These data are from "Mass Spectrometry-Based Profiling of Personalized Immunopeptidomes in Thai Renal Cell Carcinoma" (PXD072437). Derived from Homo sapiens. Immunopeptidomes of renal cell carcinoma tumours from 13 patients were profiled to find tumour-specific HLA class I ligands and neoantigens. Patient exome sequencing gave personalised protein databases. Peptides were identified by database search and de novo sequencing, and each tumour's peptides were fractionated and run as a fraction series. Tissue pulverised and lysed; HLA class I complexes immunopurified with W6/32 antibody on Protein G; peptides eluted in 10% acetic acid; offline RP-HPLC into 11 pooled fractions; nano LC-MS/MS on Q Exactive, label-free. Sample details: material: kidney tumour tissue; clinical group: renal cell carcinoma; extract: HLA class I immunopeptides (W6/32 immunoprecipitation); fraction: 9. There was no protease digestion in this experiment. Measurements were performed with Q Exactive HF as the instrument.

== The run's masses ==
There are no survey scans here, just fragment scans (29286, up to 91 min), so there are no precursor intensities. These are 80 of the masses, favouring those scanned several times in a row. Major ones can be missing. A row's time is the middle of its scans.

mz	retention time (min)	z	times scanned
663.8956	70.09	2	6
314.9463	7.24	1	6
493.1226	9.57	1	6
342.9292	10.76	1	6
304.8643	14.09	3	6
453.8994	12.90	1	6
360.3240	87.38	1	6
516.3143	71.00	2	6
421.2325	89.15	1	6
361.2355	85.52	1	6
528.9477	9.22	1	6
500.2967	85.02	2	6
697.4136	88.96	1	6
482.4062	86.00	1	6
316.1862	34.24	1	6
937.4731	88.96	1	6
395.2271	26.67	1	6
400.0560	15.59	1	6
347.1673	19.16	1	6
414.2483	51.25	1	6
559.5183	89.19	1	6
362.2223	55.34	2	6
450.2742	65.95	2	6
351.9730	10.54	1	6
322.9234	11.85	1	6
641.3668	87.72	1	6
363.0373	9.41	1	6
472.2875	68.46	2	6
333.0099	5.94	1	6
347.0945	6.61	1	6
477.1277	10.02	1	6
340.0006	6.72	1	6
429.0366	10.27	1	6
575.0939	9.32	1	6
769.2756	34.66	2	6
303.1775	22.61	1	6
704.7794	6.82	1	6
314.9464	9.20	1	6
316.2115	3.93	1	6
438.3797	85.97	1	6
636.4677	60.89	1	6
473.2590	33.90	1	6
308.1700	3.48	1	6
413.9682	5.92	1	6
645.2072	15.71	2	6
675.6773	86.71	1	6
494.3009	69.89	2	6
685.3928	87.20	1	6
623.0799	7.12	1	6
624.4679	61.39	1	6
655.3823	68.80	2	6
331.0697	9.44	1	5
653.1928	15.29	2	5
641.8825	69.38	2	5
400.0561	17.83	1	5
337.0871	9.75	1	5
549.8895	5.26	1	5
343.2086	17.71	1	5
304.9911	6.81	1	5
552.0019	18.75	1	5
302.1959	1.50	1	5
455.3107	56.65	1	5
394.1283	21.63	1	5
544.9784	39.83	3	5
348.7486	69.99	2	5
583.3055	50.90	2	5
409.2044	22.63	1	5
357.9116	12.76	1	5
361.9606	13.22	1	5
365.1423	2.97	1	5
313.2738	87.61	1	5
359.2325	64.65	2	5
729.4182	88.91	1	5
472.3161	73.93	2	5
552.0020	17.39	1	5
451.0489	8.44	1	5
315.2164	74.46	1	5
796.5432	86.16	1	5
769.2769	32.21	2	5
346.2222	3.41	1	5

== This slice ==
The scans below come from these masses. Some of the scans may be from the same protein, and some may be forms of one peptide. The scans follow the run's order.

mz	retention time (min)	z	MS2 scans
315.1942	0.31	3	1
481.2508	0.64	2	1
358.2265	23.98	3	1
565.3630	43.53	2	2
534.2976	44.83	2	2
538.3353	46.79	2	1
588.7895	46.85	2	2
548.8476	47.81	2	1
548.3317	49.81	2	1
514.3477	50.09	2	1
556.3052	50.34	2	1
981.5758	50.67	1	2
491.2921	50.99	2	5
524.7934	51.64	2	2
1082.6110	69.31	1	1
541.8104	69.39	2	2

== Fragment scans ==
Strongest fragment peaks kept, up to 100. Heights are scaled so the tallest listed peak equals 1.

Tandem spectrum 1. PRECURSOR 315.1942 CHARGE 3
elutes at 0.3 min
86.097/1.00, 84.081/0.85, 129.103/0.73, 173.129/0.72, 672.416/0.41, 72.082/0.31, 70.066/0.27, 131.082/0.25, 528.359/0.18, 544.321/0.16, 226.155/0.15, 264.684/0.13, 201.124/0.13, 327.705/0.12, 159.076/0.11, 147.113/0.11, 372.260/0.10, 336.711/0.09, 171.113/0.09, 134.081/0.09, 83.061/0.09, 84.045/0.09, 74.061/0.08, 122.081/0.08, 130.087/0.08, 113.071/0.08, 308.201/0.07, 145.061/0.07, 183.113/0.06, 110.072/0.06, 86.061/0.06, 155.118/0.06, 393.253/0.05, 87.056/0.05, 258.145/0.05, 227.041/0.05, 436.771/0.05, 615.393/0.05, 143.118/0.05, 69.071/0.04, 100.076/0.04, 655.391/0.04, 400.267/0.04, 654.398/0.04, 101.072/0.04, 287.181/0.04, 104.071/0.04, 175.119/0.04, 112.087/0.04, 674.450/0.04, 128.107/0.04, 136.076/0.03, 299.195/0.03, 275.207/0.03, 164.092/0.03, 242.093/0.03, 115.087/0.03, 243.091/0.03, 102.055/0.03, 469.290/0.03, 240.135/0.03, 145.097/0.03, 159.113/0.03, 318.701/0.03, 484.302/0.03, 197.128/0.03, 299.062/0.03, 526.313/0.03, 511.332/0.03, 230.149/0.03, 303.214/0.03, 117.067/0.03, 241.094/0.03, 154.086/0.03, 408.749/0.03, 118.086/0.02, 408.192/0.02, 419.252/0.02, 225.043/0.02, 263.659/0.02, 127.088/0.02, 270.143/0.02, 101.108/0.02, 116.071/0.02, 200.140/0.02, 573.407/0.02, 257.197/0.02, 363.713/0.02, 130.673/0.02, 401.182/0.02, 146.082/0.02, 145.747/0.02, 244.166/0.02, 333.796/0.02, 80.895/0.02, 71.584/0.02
What each peak is: imm P 70.066 | y1^2 74.061 | imm K-17 84.081 | imm L/I 86.097 | imm K 101.108 | imm R-17 112.087 | y1-18 129.103 | y1-17 130.087 | a2 131.082 | y1 147.113 | b2 159.076 | internal SIG-18 240.135 | a3 244.166 | internal SIG 258.145 | y4^2 264.684 | y5-18^2 299.195 | y2 303.214 | y5^2 308.201 | y6-18^2 327.705 | y6^2 336.711 | y7^2 393.253 | y8^2 436.771 | internal SPKR 469.290 | y4-17 511.332 | y4 528.359 | y5 615.393 | y6-18 654.398 | y6-17 655.391 | y6 672.416
Assignment: ASIGSPKRK
Probability correct: 99%
Protein: Protein bicaudal C homolog 1 (BICC1, Q9H694)

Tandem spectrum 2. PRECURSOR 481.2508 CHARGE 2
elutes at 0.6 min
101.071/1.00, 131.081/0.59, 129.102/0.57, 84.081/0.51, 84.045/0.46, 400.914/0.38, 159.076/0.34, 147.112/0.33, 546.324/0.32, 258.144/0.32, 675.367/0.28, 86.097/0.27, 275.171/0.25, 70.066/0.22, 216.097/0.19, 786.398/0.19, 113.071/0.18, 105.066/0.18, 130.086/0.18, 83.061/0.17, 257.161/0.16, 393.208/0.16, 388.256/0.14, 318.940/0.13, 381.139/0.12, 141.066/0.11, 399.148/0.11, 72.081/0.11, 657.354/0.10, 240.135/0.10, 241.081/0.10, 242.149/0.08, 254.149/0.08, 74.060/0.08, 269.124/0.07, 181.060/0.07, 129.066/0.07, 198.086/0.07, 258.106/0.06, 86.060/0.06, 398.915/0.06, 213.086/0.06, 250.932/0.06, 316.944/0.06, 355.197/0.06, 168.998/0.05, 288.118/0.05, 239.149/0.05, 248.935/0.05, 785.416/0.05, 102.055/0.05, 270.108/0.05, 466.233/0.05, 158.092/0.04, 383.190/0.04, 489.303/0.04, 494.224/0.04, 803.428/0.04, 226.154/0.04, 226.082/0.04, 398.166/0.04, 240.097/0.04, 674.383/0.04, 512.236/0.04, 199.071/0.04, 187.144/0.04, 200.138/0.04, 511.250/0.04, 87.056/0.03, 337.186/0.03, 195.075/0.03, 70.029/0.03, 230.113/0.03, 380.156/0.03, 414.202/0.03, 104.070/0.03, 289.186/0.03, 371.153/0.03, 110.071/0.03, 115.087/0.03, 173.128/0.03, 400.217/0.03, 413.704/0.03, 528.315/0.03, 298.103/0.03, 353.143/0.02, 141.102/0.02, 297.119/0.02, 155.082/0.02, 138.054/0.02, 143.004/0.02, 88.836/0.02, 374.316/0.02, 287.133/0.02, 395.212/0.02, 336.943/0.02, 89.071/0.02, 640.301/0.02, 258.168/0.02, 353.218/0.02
What each peak is: imm T 74.060 | imm E-18 84.045 | imm K-17 84.081 | imm L/I 86.097 | imm Q 101.071 | imm E 102.055 | y1-18 129.102 | y1-17 130.086 | a2 131.081 | b2-18 141.066 | y1 147.112 | b2 159.076 | y2-18 257.161 | y2-17 258.144 | b3-18 269.124 | b3-17 270.108 | y2 275.171 | b3 287.133 | internal EGT 288.118 | y3 388.256 | y7-18^2 393.208 | b4-18 398.166 | b4-17 399.148 | internal GTIQ 400.217 | y4 489.303 | y5-18 528.315 | y5 546.324 | y6-18 657.354 | y6 675.367 | y7-18 785.416 | y7-17 786.398 | y7 803.428
Assignment: ASQEGTIQK
Probability correct: 99%
Protein: Pro-interleukin-16 (IL16, Q14005)

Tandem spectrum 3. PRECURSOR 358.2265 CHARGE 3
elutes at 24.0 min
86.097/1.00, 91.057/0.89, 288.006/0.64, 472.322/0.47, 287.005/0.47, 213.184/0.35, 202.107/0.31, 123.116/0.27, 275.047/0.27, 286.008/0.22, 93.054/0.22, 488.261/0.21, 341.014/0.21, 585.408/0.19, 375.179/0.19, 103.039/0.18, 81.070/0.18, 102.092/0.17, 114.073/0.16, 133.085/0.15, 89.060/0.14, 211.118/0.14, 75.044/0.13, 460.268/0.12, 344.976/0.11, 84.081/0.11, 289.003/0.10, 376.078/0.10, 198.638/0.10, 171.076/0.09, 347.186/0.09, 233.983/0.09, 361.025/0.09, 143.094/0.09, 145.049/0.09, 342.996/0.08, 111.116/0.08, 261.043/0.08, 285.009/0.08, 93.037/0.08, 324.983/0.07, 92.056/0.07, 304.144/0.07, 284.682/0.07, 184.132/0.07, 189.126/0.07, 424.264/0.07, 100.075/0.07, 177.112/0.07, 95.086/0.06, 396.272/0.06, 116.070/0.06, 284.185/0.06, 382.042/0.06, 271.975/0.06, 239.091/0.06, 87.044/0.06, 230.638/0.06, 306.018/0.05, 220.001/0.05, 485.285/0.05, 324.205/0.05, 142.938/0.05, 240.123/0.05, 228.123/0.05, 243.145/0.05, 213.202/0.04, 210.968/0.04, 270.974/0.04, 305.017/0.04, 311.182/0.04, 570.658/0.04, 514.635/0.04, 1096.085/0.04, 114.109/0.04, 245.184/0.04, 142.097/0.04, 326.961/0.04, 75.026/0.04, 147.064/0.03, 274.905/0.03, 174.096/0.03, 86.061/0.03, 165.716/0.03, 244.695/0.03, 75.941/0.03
What each peak is: imm L/I 86.097 | y2 245.184 | b2 304.144 | b3-64 311.182 | a3 347.186 | b3 375.179 | b4-64 424.264 | a4 460.268 | y4 472.322 | b4 488.261 | y5 585.408
Assignment: M(+15.99)RALLARLL
Probability correct: 98%
Protein: Urokinase-type plasminogen activator (PLAU, P00749)

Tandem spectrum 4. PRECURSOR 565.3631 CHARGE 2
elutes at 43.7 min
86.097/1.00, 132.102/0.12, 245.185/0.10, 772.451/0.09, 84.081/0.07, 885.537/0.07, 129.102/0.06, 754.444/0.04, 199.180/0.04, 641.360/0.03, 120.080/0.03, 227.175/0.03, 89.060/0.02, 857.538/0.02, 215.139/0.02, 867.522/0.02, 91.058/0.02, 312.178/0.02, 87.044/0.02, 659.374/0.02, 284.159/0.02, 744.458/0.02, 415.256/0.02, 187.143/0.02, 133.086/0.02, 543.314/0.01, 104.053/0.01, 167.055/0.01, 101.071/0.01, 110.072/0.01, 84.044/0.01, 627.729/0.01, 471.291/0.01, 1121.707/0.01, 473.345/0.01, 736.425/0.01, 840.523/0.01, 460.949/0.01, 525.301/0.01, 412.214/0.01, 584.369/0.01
What each peak is: imm Q-17 84.044 | imm K-17 84.081 | imm L/I 86.097 | imm Q 101.071 | y1 132.102 | internal TL-28 187.143 | internal TL 215.139 | y2-18 227.175 | y2 245.185 | internal STLL 415.256 | b4 471.291 | b6-18 641.360 | b6 659.374 | a7 744.458 | b7-18 754.444 | b7 772.451 | a8 857.538 | b8-18 867.522 | b8 885.537
Assignment: KTLQSTLLLL
Probability correct: 99%
Protein: Mimecan (OGN, P20774)

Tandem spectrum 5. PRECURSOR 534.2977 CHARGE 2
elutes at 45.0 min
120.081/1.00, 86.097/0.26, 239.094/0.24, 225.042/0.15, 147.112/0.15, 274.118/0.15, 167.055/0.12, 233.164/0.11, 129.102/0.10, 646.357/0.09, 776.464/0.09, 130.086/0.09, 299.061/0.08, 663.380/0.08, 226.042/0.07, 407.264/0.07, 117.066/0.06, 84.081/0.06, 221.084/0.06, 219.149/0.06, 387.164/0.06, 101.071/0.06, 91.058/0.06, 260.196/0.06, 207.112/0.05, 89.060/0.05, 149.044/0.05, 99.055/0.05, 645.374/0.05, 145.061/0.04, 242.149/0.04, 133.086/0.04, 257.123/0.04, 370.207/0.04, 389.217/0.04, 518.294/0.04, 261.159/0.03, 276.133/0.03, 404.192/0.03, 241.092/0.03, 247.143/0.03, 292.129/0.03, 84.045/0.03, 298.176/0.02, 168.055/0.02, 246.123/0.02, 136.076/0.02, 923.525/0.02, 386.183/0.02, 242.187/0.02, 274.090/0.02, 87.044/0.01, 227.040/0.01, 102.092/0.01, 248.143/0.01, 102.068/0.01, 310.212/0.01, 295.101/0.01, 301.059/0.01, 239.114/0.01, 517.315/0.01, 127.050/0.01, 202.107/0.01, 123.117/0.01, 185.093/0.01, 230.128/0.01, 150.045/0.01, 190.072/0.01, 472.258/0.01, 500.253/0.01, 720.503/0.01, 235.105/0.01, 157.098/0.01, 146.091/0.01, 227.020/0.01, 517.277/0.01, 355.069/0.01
What each peak is: imm Q-17 84.045 | imm K-17 84.081 | imm L/I 86.097 | imm Q 101.071 | a2 117.066 | imm F 120.081 | b2-18 127.050 | y1-18 129.102 | y1-17 130.086 | b2 145.061 | y1 147.112 | internal SF-28 207.112 | internal FL-28 233.164 | internal SF 235.105 | internal LQ 242.149 | y2-18 242.187 | internal QQ 257.123 | y2 260.196 | internal FL 261.159 | b3-18 274.118 | internal QF 276.133 | b3 292.129 | internal LQQ 370.207 | internal FLQ 389.217 | internal QQF 404.192 | y3 407.264 | internal FLQQ 517.277 | y4-18 517.315 | y4-17 518.294 | y5-17 646.357 | y5 663.380 | y6 776.464 | y7 923.525
Assignment: GSFLQQFLK
Probability correct: 99%
Protein: SURP and G-patch domain-containing protein 1 (SUGP1, Q8IWZ8)

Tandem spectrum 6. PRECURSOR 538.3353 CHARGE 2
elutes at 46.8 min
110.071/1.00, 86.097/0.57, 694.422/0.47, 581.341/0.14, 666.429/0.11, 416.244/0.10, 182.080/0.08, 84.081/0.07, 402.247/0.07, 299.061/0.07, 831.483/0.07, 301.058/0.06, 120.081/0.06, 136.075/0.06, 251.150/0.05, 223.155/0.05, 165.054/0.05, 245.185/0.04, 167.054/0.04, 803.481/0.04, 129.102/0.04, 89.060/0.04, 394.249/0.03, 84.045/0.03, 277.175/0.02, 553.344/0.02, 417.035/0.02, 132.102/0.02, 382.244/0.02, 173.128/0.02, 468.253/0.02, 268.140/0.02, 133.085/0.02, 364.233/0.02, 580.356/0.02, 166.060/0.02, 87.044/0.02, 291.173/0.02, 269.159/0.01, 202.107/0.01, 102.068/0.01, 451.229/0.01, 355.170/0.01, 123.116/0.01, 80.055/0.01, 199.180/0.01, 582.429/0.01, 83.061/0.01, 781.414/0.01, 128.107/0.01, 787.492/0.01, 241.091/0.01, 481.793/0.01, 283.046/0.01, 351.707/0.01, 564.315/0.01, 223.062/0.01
What each peak is: a1 84.045 | imm L/I 86.097 | imm H 110.071 | y1 132.102 | internal LH-28 223.155 | y2 245.185 | internal LH 251.150 | b2 268.140 | b5^2 291.173 | b3 355.170 | y3-18 364.233 | y3 382.244 | b7^2 416.244 | b4-17 451.229 | b4 468.253 | a5 553.344 | b5-17 564.315 | b5 581.341 | a6 666.429 | b6 694.422 | a7 803.481 | b7 831.483
Assignment: (-17.03)-QRSIILHLI
Probability correct: 99%
Protein: Oxysterol-binding protein-related protein 10 (OSBPL10, Q9BXB5)

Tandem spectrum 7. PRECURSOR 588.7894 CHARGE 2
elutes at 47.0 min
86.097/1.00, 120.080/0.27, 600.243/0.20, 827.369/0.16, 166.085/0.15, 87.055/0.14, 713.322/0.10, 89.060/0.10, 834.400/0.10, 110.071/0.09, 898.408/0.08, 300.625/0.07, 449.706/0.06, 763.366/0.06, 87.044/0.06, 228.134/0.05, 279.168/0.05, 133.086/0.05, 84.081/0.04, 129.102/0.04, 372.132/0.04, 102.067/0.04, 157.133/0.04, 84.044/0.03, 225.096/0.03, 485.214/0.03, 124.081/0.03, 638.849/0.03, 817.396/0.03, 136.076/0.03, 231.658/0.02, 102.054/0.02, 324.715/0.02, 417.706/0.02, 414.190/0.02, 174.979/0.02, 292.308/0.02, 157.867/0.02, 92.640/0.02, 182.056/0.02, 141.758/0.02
What each peak is: imm L/I 86.097 | imm N 87.055 | imm H 110.071 | imm F 120.080 | y1 166.085 | b2 225.096 | internal IN 228.134 | y2 279.168 | b5^2 300.625 | b3 372.132 | b7^2 414.190 | b8^2 449.706 | b4 485.214 | b5 600.243 | b6 713.322 | b7-64 763.366 | b7 827.369 | b8 898.408
Assignment: HSM(+15.99)LDINALF
Probability correct: 99%
Protein: Biogenesis of lysosome-related organelles complex 1 subunit 6 (BLOC1S6, Q9UL45)

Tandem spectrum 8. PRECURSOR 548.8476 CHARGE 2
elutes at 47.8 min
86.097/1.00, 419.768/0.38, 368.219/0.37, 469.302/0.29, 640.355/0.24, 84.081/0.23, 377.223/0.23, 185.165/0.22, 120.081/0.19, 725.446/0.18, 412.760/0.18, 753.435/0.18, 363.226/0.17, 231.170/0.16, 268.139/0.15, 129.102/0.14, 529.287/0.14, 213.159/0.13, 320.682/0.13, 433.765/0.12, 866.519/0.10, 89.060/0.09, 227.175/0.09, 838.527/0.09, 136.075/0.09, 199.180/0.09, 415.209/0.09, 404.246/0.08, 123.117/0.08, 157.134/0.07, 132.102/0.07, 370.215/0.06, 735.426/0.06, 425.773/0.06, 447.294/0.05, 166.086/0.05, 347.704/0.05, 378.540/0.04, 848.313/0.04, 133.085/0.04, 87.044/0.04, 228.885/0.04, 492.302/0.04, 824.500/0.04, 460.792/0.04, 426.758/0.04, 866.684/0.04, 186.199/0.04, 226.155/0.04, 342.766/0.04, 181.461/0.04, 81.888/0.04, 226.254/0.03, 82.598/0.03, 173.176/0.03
What each peak is: imm K-17 84.081 | imm L/I 86.097 | imm F 120.081 | y1 132.102 | internal IL-28 199.180 | y2-18 213.159 | internal PK 226.155 | internal IL 227.175 | y2 231.170 | b2 268.139 | b5^2 320.682 | b6-18^2 368.219 | b6^2 377.223 | b3 415.209 | b7^2 433.765 | b5 640.355 | a6 725.446 | b6-18 735.426 | b6 753.435 | a7 838.527 | b7 866.519
Assignment: (-17.03)-QRFPKILVL
Probability correct: 99%
Protein: Ubiquitin carboxyl-terminal hydrolase 2 (USP2, O75604)

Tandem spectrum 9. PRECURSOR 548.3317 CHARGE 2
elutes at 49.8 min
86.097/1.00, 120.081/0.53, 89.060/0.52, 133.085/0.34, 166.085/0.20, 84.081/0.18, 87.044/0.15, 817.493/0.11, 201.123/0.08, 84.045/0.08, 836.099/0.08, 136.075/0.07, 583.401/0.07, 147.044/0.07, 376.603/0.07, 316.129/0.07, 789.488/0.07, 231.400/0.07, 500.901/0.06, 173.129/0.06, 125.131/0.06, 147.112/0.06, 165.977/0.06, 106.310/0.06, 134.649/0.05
What each peak is: imm L/I 86.097 | imm F 120.081 | imm Y 136.075 | y1 166.085 | a2 173.129 | b2 201.123 | b5 583.401 | b7 817.493
Assignment: VTRLIYALF
Probability correct: 65%
Protein: Serine incorporator 1 (SERINC1, Q9NRX5), if the peptide is right

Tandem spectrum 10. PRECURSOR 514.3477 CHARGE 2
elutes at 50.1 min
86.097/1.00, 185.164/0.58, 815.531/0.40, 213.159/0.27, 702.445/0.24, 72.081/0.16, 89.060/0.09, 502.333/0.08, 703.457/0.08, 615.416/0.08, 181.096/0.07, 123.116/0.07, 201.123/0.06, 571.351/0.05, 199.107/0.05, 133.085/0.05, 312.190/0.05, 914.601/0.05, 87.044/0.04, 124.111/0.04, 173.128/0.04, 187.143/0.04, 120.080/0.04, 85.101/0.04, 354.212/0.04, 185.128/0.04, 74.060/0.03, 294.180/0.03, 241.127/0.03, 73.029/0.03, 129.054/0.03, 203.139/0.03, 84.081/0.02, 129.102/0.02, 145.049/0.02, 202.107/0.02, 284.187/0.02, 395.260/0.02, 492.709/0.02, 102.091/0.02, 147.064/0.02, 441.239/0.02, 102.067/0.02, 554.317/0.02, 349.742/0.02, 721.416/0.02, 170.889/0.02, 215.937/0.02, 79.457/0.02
What each peak is: imm V 72.081 | imm T 74.060 | imm L/I 86.097 | internal LS-28 173.128 | a2 185.164 | internal LS 201.123 | b2 213.159 | b4-18 395.260 | y4 502.333 | y5 615.416 | y6 702.445 | y7 815.531 | y8 914.601
Assignment: IVLSITRLI
Probability correct: 99%
Protein: Tuberin (TSC2, P49815)

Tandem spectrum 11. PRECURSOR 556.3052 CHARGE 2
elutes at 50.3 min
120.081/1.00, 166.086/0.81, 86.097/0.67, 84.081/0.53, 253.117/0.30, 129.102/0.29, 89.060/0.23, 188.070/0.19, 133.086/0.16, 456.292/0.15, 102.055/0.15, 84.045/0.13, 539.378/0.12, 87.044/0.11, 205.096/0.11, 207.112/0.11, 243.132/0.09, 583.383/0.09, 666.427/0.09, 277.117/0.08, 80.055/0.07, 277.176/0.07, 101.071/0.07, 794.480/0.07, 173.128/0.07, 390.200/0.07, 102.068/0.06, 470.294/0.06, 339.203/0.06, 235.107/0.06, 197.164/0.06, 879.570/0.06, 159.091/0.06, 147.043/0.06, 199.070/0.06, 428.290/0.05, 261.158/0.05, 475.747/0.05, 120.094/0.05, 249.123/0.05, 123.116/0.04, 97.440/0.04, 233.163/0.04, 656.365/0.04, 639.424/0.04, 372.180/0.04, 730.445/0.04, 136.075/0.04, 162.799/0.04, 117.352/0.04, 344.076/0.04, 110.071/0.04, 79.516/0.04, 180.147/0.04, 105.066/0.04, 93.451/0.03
What each peak is: imm E-18 84.045 | imm K-17 84.081 | imm L/I 86.097 | imm E 102.055 | imm F 120.081 | y1 166.086 | internal LF-28 233.163 | y2-18 235.107 | internal LE 243.132 | internal FE-28 249.123 | y2 253.117 | internal LF 261.158 | internal FE 277.117 | internal ELF 390.200 | b4 470.294 | b5 583.383 | b6 730.445
Assignment: KVLELFESF
Probability correct: 99%
Protein: Sacsin (SACS, Q9NZJ4)

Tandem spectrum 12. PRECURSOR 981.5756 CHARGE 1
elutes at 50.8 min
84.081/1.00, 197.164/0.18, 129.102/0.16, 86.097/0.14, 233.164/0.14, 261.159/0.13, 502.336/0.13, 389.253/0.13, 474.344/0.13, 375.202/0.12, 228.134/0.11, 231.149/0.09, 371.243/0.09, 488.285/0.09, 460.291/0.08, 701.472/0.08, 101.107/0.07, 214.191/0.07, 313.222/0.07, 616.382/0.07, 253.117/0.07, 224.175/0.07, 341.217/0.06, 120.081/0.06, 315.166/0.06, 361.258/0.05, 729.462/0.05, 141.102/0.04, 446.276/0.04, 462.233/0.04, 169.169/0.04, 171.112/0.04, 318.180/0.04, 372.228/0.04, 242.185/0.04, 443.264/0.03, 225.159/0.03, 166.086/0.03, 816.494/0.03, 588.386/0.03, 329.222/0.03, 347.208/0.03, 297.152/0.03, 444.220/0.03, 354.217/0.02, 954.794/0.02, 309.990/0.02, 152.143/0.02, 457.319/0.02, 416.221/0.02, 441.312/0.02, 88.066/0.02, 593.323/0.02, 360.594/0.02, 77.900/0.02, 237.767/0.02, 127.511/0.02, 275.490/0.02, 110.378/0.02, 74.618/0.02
What each peak is: imm K-17 84.081 | imm L/I 86.097 | a1 101.107 | imm F 120.081 | y1 166.086 | a2 214.191 | internal IGG 228.134 | b2 242.185 | y2 253.117 | internal GGLS 315.166 | internal FIG 318.180 | internal IGGL 341.217 | a3 361.258 | internal FIGG 375.202 | b3 389.253 | y5-18 462.233 | a4 474.344 | b4 502.336 | a6 588.386 | y6 593.323 | b6 616.382 | a7 701.472 | b7 729.462 | b8 816.494
Assignment: KLFIGGLSF
Probability correct: 99%
Protein: Heterogeneous nuclear ribonucleoproteins A2/B1 (HNRNPA2B1, P22626) (or a close relative)

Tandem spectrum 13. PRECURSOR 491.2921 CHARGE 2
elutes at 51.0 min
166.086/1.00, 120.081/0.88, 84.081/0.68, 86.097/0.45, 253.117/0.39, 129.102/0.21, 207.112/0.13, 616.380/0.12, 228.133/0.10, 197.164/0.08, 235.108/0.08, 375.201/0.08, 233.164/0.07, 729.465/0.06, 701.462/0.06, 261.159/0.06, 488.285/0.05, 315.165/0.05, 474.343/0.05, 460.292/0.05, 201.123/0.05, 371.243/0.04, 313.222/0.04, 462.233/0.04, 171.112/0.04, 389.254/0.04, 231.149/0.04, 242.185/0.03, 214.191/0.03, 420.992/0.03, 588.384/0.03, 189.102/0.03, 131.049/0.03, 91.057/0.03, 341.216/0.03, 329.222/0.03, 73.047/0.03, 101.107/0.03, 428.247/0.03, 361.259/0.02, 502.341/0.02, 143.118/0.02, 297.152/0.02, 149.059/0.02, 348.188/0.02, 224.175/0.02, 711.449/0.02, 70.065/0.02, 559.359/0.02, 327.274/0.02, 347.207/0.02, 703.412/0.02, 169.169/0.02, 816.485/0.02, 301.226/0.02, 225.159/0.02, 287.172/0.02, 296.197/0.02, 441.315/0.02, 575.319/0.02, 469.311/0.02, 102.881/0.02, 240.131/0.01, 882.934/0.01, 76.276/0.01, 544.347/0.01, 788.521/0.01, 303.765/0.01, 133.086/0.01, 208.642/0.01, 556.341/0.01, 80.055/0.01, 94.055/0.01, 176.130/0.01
The same neutral mass as scan 12, at another charge and at about the same time. The peaks in common include that scan's b2, b3, b4, b6, b7, y1 and y2.
What each peak is: imm K-17 84.081 | imm L/I 86.097 | a1 101.107 | imm F 120.081 | internal IG-28 143.118 | y1 166.086 | internal IG 171.112 | internal LS 201.123 | a2 214.191 | b2-18 224.175 | b2-17 225.159 | internal IGG 228.133 | internal LF-28 233.164 | y2-18 235.108 | b2 242.185 | y2 253.117 | internal LF 261.159 | internal GGLS 315.165 | internal IGGL 341.216 | y3-18 348.188 | a3 361.259 | b3-18 371.243 | internal FIGG 375.201 | b3 389.254 | y5-18 462.233 | a4 474.343 | b4 502.341 | b5 559.359 | y6-18 575.319 | a6 588.384 | b6 616.380 | b7-18 711.449 | b7 729.465
Assignment: KLFIGGLSF
Probability correct: 99%
Protein: Heterogeneous nuclear ribonucleoproteins A2/B1 (HNRNPA2B1, P22626) (or a close relative)

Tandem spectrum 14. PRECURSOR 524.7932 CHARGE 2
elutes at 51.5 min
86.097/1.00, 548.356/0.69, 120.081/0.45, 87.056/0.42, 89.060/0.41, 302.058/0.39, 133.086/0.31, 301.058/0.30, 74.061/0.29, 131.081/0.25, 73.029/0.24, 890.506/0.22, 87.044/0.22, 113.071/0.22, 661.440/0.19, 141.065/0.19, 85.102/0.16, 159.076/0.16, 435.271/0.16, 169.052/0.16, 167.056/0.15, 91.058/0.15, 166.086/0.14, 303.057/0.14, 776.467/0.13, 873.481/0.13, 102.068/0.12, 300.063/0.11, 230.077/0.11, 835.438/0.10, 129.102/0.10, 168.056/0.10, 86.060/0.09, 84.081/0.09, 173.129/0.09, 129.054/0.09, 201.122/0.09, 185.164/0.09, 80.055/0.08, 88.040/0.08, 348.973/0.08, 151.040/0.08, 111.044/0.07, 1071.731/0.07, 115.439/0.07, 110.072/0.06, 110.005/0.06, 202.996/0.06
What each peak is: imm T 74.061 | imm L/I 86.097 | imm N 87.056 | imm D 88.040 | imm F 120.081 | a2 131.081 | b2-18 141.065 | b2 159.076 | y1 166.086 | internal ND 230.077 | y3 435.271 | y4 548.356 | y5 661.440 | y6 776.467 | y7-17 873.481 | y7 890.506
Assignment: GTNDILRLF
Probability correct: 99%
Protein: Very long-chain specific acyl-CoA dehydrogenase, mitochondrial (ACADVL, P49748)

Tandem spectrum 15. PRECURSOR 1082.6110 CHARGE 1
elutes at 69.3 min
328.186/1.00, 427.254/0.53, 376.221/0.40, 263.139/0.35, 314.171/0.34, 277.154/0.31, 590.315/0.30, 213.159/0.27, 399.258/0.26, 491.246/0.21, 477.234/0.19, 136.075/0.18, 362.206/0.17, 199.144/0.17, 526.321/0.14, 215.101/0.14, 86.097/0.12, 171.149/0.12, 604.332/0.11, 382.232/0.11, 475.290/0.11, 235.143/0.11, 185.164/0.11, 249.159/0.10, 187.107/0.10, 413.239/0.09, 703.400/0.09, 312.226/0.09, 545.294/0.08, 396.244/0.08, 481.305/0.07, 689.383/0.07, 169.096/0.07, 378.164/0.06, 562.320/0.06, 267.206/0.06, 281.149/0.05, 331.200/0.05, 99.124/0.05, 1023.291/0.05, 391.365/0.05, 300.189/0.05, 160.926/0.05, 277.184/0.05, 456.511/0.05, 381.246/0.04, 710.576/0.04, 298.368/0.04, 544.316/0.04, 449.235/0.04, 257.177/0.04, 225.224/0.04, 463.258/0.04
What each peak is: imm L/I 86.097 | imm Y 136.075 | a2 185.164 | b2 213.159 | y2-18 263.139 | y2 281.149 | a3 300.189 | internal DVV 314.171 | b3 328.186 | internal VVY 362.206 | y3-18 376.221 | a4 399.258 | b4 427.254 | internal VVYL 475.290 | internal DVVY 477.234 | b5 526.321 | b6 689.383
Assignment: VLDVVYLVY
Probability correct: 99%
Protein: Apolipoprotein L1 (APOL1, O14791)

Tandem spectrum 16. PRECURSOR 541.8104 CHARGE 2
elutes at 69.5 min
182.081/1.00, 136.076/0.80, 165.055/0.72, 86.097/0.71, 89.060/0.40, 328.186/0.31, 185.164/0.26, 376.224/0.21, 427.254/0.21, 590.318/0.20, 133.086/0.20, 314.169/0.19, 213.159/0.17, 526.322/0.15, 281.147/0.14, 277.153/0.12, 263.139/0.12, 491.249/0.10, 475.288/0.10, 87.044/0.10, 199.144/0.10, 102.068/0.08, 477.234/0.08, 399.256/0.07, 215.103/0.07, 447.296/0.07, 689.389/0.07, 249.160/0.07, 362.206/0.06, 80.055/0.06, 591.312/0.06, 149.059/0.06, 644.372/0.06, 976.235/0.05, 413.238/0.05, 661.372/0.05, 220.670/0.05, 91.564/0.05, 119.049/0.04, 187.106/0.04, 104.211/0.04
Same neutral mass as scan 15, in a different charge state and at about the same time. The peaks in common include that scan's b2, b3, b4, b5, b6 and y2.
What each peak is: imm L/I 86.097 | imm Y 136.076 | y1 182.081 | a2 185.164 | internal DV-28 187.106 | internal VV 199.144 | b2 213.159 | internal DV 215.103 | internal YL-28 249.160 | y2-18 263.139 | internal YL 277.153 | y2 281.147 | internal DVV 314.169 | b3 328.186 | internal VVY 362.206 | y3-18 376.224 | a4 399.256 | b4 427.254 | internal VVYL 475.288 | internal DVVY 477.234 | b5 526.322 | b6 689.389
Assignment: VLDVVYLVY
Probability correct: 99%
Protein: Apolipoprotein L1 (APOL1, O14791)

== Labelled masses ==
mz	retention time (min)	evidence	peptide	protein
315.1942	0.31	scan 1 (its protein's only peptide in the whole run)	ASIGSPKRK	BICC1 (rests on one peptide)
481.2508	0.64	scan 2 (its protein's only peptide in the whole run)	ASQEGTIQK	IL16 (rests on one peptide)
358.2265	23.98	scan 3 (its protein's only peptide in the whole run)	M(+15.99)RALLARLL	PLAU (rests on one peptide)
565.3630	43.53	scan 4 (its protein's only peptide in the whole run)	KTLQSTLLLL	OGN (rests on one peptide)
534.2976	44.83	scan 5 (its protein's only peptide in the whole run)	GSFLQQFLK	SUGP1 (rests on one peptide)
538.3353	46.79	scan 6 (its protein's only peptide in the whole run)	(-17.03)-QRSIILHLI	OSBPL10 (rests on one peptide)
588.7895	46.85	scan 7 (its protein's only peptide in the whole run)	HSM(+15.99)LDINALF	BLOC1S6 (rests on one peptide)
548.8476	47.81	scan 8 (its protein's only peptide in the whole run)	(-17.03)-QRFPKILVL	USP2 (rests on one peptide)
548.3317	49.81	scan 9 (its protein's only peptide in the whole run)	VTRLIYALF (uncertain)	SERINC1, if the peptide is right (rests on one peptide)
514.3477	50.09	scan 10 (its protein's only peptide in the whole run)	IVLSITRLI	TSC2 (rests on one peptide)
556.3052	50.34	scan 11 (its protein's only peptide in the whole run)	KVLELFESF	SACS (rests on one peptide)
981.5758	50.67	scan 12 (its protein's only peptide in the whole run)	KLFIGGLSF	HNRNPA2B1 (or a close relative) (rests on one peptide)
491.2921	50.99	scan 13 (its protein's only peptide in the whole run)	KLFIGGLSF	HNRNPA2B1 (or a close relative) (rests on one peptide)
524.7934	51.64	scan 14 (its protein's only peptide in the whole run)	GTNDILRLF	ACADVL (rests on one peptide)
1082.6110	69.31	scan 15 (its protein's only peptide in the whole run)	VLDVVYLVY	APOL1 (rests on one peptide)
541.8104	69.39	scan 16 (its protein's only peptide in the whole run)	VLDVVYLVY	APOL1 (rests on one peptide)